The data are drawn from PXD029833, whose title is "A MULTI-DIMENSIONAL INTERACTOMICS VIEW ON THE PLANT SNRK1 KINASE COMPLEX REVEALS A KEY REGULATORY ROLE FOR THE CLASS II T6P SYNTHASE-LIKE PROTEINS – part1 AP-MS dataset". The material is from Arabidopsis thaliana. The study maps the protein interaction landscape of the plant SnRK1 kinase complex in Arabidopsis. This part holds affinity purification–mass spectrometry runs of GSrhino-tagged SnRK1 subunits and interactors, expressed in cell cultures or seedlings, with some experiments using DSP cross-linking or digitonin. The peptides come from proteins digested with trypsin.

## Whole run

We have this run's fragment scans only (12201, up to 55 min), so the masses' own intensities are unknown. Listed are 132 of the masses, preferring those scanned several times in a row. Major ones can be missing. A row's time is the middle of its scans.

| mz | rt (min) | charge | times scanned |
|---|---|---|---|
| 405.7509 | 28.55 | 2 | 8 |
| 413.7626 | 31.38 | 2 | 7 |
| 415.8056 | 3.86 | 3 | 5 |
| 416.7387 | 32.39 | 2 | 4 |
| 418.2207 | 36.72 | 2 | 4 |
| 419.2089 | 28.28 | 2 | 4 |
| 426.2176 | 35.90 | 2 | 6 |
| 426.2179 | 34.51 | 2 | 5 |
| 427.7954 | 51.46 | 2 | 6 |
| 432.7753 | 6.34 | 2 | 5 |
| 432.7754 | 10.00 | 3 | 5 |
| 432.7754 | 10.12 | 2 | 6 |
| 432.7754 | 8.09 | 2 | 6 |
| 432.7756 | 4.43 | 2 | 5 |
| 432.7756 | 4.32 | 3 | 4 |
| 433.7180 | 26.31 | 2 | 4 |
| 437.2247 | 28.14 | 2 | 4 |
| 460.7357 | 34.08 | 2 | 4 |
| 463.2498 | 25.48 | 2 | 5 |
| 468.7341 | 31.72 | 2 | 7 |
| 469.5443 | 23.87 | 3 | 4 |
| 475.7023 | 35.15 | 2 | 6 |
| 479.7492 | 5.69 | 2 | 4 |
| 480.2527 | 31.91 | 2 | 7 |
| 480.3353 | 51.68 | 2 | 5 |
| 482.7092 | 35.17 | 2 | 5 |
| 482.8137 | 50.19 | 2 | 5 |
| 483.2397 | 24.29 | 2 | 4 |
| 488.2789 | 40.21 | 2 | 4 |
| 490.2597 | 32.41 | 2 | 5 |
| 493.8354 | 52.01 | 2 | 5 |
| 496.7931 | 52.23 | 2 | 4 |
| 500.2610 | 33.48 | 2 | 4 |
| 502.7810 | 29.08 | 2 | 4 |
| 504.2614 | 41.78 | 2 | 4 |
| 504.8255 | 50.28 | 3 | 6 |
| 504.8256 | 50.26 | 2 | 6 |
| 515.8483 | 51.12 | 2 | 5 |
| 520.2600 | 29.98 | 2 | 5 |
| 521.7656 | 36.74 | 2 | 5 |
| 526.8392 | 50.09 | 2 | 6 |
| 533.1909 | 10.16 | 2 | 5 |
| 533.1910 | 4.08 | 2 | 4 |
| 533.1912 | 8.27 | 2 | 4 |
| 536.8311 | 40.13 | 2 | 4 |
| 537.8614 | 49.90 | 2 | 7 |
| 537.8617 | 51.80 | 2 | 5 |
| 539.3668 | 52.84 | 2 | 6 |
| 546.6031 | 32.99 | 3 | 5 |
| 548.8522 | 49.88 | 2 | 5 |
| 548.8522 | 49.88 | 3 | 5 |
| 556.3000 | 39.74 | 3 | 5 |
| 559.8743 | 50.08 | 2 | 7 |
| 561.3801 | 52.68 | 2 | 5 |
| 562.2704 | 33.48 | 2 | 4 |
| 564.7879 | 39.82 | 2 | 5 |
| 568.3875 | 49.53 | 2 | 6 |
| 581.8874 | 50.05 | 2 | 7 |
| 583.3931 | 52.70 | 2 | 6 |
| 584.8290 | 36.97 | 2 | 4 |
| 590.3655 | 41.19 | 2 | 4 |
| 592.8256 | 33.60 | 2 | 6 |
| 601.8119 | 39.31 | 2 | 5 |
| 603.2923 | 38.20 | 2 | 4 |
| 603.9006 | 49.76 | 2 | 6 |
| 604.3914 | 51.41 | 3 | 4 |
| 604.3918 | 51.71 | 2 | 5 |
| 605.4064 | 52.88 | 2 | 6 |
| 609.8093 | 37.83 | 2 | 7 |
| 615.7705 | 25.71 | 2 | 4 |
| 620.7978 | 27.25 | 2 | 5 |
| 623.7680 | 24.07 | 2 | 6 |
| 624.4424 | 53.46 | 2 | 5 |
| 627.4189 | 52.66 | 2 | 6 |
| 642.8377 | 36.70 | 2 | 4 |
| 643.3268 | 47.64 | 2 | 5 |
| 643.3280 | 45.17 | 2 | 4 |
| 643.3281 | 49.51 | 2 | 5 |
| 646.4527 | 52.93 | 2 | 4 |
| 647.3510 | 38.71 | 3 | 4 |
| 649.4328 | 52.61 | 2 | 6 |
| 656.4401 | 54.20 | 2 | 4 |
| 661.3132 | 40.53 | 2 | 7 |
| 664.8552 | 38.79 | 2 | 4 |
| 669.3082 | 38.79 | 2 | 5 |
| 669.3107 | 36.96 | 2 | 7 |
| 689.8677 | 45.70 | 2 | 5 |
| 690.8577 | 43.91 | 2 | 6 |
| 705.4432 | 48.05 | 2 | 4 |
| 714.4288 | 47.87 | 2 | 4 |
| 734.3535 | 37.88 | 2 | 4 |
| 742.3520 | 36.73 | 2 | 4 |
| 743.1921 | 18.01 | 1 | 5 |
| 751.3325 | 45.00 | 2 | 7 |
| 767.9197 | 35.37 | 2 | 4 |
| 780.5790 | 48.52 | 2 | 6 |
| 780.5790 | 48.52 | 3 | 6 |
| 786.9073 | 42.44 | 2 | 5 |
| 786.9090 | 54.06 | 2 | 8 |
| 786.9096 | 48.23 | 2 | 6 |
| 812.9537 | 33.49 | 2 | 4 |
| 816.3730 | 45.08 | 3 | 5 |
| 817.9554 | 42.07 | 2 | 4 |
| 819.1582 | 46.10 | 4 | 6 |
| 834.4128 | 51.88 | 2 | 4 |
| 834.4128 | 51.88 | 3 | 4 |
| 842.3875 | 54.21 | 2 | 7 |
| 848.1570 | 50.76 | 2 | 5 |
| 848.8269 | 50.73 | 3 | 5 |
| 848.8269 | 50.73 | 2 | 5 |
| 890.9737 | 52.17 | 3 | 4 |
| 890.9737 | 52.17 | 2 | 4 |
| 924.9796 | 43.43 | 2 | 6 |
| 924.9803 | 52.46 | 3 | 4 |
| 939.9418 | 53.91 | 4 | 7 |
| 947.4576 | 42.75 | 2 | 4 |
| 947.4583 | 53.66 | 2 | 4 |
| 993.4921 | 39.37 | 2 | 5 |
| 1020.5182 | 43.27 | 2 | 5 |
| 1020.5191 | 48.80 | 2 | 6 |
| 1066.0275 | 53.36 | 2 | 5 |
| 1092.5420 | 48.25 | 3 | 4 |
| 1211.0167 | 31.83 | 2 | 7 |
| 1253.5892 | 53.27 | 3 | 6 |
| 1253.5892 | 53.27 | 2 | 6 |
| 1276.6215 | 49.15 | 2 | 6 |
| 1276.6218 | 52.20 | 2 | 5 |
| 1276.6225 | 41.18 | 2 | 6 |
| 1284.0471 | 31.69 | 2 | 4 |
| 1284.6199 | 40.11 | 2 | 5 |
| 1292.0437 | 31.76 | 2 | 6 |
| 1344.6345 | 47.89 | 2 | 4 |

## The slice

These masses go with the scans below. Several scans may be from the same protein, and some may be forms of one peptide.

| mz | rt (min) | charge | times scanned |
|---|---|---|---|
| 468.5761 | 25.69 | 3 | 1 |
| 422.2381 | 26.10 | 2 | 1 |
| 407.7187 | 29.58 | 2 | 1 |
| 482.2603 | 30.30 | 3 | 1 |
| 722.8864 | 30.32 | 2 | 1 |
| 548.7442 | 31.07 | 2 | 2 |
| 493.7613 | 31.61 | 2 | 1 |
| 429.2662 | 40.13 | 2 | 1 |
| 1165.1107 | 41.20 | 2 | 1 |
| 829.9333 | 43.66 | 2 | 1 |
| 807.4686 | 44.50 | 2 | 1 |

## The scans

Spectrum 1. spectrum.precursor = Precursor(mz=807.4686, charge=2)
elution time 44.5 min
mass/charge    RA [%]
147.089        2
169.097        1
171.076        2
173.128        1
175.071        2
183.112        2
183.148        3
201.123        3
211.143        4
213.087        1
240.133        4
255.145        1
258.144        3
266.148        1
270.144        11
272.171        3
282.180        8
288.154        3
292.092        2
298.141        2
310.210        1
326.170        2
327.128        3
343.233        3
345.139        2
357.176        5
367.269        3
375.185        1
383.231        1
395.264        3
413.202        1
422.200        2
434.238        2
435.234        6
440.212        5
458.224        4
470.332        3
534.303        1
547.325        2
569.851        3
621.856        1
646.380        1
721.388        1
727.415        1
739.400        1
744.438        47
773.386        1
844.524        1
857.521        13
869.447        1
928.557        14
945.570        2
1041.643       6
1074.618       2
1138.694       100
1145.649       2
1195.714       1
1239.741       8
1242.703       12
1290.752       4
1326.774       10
Matches:
#1 SSLSTPLAIPLVYPR | 0.99
Peak identities: 272.17 (y2), 435.23 (y3), 534.30 (y4), 744.44 (y6), 857.52 (y7), 928.56 (y8), 1041.64 (y9), 1138.69 (y10), 569.85 (y10 2+), 1239.74 (y11), 1326.77 (y12), 175.07 (b2), 288.15 (b3), 375.19 (b4), 255.15 (y2-NH3), 727.42 (y6-NH3), 270.14 (b3-H2O), 357.18 (b4-H2O), 458.22 (b5-H2O), 739.40 (b8-H2O), 173.13 (SL-CO internal), 183.11 (SL-H2O internal), 183.15 (PL-CO internal), 201.12 (SL internal), 211.14 (PL internal), 282.18 (PLA internal), 310.21 (PLV internal), 395.26 (PLAI internal)

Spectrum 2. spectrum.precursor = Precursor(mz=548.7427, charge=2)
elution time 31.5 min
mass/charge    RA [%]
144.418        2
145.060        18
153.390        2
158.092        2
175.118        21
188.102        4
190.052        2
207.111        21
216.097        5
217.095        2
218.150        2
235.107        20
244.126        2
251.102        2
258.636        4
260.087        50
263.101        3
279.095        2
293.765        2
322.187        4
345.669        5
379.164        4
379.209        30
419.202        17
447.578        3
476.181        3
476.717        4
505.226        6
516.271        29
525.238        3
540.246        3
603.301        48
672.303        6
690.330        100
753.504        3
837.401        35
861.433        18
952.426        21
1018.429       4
Matches:
#1 SGDFSSHGFR | 0.99
Peak identities: 175.12 (y1), 322.19 (y2), 379.21 (y3), 516.27 (y4), 603.30 (y5), 690.33 (y6), 345.67 (y6 2+), 837.40 (y7), 419.20 (y7 2+), 952.43 (y8), 476.72 (y8 2+), 505.23 (y9 2+), 145.06 (b2), 260.09 (b3), 158.09 (y1-NH3), 476.18 (b5-H2O), 207.11 (FS-CO internal), 217.10 (FS-H2O internal), 235.11 (FS internal), 263.10 (DF internal)

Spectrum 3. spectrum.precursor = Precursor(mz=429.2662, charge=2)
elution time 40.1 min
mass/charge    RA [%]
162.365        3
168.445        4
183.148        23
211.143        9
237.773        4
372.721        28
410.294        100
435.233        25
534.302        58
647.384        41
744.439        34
Relative to scan 1, the neutral mass is about 756.40 Da lighter. Recurring here: scan 1's y3, y4 and y6.
Matches:
#1 IPLVYPR | 0.99
Peak identities: 435.23 (y3), 534.30 (y4), 647.38 (y5), 744.44 (y6), 372.72 (y6 2+), 211.14 (b2), 183.15 (a2)

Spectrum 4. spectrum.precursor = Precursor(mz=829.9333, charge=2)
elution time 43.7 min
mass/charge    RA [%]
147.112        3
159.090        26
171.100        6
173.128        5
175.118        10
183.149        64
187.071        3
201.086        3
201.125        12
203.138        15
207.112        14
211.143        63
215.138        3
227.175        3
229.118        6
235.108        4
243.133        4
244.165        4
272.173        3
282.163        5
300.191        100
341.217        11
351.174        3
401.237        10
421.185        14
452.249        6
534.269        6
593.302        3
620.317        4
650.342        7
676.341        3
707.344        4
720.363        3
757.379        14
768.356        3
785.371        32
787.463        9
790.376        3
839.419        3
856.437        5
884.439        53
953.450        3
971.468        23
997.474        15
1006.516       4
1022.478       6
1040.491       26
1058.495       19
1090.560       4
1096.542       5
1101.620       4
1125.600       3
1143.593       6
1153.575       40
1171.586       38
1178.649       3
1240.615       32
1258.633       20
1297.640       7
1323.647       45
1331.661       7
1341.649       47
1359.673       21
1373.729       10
Matches:
#1 SFWINHVSSLSTPLA | 0.99
Peak identities: 203.14 (y2), 300.19 (y3), 401.24 (y4), 235.11 (b2), 421.19 (b3), 534.27 (b4), 785.37 (b6), 884.44 (b7), 971.47 (b8), 1058.50 (b9), 1171.59 (b10), 1359.67 (b12), 953.45 (b8-H2O), 1040.49 (b9-H2O), 1153.58 (b10-H2O), 1240.62 (b11-H2O), 1341.65 (b12-H2O), 207.11 (a2), 757.38 (a6), 1143.59 (a10), 1331.66 (a12), 173.13 (SL-CO internal), 183.15 (PL-CO internal), 201.13 (SL internal), 211.14 (PL internal), 351.17 (NHV internal), 159.09 (W immonium)

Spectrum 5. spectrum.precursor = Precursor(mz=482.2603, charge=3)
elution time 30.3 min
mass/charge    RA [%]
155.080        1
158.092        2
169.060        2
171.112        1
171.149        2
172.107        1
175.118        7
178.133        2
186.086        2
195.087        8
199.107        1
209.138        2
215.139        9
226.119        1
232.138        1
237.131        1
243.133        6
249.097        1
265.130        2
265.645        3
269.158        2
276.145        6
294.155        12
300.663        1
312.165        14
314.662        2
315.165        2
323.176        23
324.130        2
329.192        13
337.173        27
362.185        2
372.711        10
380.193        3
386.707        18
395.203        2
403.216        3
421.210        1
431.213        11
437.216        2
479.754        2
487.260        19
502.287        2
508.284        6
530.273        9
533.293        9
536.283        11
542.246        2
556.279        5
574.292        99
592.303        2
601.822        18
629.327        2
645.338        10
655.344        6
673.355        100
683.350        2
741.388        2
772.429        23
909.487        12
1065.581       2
Matches:
#1 LEHGVHVVSGTPGR | 0.99
Peak identities: 175.12 (y1), 232.14 (y2), 329.19 (y3), 487.26 (y5), 574.29 (y6), 772.43 (y8), 909.49 (y9), 1065.58 (y11), 533.29 (y11 2+), 601.82 (y12 2+), 243.13 (b2), 380.19 (b3), 437.22 (b4), 536.28 (b5), 337.17 (b6 2+), 386.71 (b7 2+), 479.75 (b9 2+), 158.09 (y1-NH3), 312.17 (y3-NH3), 556.28 (y6-H2O), 362.19 (b3-H2O), 215.14 (a2), 508.28 (a5), 155.08 (PG internal), 171.11 (TP-CO internal), 195.09 (HG internal), 199.11 (TP internal), 294.16 (HGV internal), 324.13 (EHG internal), 431.21 (HGVH internal)

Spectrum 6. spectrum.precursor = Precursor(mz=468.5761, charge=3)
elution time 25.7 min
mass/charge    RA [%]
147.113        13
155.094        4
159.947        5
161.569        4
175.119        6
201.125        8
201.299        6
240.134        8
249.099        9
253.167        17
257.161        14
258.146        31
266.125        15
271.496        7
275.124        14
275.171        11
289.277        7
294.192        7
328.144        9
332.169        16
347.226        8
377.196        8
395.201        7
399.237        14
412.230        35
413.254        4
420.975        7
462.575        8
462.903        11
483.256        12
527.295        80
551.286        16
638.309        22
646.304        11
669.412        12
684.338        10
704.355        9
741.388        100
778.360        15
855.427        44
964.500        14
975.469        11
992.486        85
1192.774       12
Matches:
#1 LREQVDNHHQK | 0.99
Peak identities: 147.11 (y1), 275.17 (y2), 412.23 (y3), 332.17 (y5 2+), 778.36 (y6), 399.24 (b3), 527.30 (b4), 741.39 (b6), 855.43 (b7), 992.49 (b8), 257.16 (y2-H2O), 258.15 (y2-NH3), 395.20 (y3-NH3), 646.30 (y5-NH3), 253.17 (b2-NH3), 975.47 (b8-NH3), 964.50 (a8), 462.58 (prec-H2O 3+), 462.90 (prec-NH3 3+), 266.13 (HQ internal), 275.12 (HH internal)

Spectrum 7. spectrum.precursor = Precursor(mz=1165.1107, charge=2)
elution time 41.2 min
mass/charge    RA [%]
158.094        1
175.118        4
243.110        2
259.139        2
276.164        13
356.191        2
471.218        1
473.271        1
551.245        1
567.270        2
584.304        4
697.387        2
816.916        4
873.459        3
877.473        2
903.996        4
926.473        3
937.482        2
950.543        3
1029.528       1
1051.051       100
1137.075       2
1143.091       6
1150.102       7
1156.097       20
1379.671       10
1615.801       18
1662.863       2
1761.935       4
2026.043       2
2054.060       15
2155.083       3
Matches:
#1 IDLNQIPRPGSSSSPIVYETR | 0.99
Peak identities: 175.12 (y1), 276.16 (y2), 877.47 (y7), 1379.67 (y13), 816.92 (y15 2+), 873.46 (y16 2+), 937.48 (y17 2+), 1051.05 (y19 2+), 584.30 (b5), 697.39 (b6), 950.54 (b8), 1662.86 (b16), 1761.94 (b17), 2054.06 (b19), 2155.08 (b20), 158.09 (y1-NH3), 259.14 (y2-NH3), 551.25 (y4-NH3), 1615.80 (y15-NH3), 567.27 (b5-NH3), 2026.04 (a19), 1156.10 (prec-H2O 2+), 356.19 (LNQ internal), 471.22 (DLNQ internal), 473.27 (PIVY internal)

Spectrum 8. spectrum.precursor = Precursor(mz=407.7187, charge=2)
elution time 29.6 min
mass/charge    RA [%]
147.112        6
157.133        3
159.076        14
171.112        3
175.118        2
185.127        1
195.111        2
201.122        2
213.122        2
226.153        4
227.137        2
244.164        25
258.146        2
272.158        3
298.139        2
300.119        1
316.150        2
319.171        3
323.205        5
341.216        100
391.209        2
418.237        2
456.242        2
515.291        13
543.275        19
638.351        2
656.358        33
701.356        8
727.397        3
Matches:
#1 SALSDPPK | 0.99
Peak identities: 147.11 (y1), 244.16 (y2), 341.22 (y3), 456.24 (y4), 543.28 (y5), 656.36 (y6), 727.40 (y7), 159.08 (b2), 272.16 (b3), 226.15 (y2-H2O), 227.14 (y2-NH3), 323.21 (y3-H2O), 638.35 (y6-H2O), 157.13 (AL-CO internal), 185.13 (AL internal), 195.11 (PP internal), 201.12 (LS internal), 298.14 (LSD-H2O internal), 300.12 (SDP internal), 316.15 (LSD internal)

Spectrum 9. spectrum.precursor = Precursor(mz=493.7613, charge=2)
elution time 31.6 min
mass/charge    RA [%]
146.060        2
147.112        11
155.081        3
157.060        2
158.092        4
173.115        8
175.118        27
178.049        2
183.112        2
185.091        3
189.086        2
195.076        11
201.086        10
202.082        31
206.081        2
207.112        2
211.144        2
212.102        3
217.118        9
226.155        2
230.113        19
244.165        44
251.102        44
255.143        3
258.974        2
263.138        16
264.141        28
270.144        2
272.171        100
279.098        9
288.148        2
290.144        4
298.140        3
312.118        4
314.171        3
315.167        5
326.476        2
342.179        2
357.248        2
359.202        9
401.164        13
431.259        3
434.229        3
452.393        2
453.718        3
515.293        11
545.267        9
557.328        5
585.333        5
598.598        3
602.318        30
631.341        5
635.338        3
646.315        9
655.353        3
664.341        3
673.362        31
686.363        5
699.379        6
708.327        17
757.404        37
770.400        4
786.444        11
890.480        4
Matches:
#1 TQAEAELPK | 0.98
Peak identities: 147.11 (y1), 244.17 (y2), 357.25 (y3), 557.33 (y5), 686.36 (y6), 757.40 (y7), 230.11 (b2), 226.16 (y2-H2O), 434.23 (y8-H2O 2+), 212.10 (b2-H2O)

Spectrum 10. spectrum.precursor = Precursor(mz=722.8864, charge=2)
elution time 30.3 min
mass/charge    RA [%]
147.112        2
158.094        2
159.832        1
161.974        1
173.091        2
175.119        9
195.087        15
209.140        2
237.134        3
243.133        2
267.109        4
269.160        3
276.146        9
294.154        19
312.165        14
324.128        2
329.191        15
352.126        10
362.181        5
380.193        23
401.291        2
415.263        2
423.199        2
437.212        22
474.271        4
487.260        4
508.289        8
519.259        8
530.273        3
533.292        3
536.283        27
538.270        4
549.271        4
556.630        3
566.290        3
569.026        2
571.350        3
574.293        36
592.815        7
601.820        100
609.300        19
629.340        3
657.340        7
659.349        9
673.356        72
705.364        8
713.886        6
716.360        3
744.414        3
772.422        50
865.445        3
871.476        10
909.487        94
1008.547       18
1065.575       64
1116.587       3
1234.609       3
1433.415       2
The same neutral mass as scan 5, in a different charge state and at about the same time. Recurring here: scan 5's y1, y3, y5, y6, y9, y11, y11 2+ and y12 2+.
Matches:
#1 LEHGVHVVSGTPGR | 0.99
Peak identities: 175.12 (y1), 329.19 (y3), 487.26 (y5), 574.29 (y6), 673.36 (y7), 909.49 (y9), 1008.55 (y10), 1065.58 (y11), 533.29 (y11 2+), 601.82 (y12 2+), 243.13 (b2), 380.19 (b3), 437.21 (b4), 536.28 (b5), 871.48 (b8), 158.09 (y1-NH3), 312.17 (y3-NH3), 592.82 (y12-H2O 2+), 657.34 (y13-H2O 2+), 362.18 (b3-H2O), 508.29 (a5), 195.09 (HG internal), 209.14 (VH-CO internal), 237.13 (VH internal), 267.11 (EH internal), 294.15 (HGV internal), 324.13 (EHG internal), 423.20 (EHGV internal)

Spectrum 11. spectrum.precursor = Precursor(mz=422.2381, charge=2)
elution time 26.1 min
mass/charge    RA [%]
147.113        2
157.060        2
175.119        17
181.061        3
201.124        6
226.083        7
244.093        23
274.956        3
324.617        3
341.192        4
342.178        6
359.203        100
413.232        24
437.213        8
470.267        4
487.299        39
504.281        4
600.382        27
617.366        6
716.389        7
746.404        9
Matches:
#1 ENIKPSR | 0.85
Peak identities: 175.12 (y1), 359.20 (y3), 487.30 (y4), 600.38 (y5), 244.09 (b2), 341.19 (y3-H2O), 342.18 (y3-NH3), 470.27 (y4-NH3), 226.08 (b2-H2O), 413.23 (prec-H2O 2+)

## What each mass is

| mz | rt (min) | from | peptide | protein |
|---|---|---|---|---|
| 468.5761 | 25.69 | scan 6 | LREQVDNHHQK | Uncharacterized protein AT4g08720 (Q9LDY3) |
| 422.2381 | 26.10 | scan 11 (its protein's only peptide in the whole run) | ENIKPSR | At3g15590 (rests on one peptide) |
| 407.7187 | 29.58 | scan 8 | SALSDPPK | SEC24B (or a close relative) |
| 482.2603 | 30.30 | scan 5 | LEHGVHVVSGTPGR | EIF4A3 |
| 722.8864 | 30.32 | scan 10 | LEHGVHVVSGTPGR | EIF4A3 |
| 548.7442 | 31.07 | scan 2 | SGDFSSHGFR | CBE1 |
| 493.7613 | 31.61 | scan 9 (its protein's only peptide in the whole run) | TQAEAELPK | hypothetical protein (A0A7G2EQI7) (rests on one peptide) |
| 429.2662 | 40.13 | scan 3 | IPLVYPR | SEC24B (or a close relative) |
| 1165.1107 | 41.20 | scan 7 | IDLNQIPRPGSSSSPIVYETR | SEC24B |
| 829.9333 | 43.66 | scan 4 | SFWINHVSSLSTPLA | SEC24B |
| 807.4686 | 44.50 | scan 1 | SSLSTPLAIPLVYPR | SEC24B (or a close relative) |

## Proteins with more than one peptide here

- Scans 1, 3, 4, 7 and 8: 5 peptides of Protein transport protein SEC24 B (SEC24B, Q9M291). These scans cover residues 334-354, 729-736 and 929-950 of its 1096 residues. 3 of the peptides could also come from a close relative.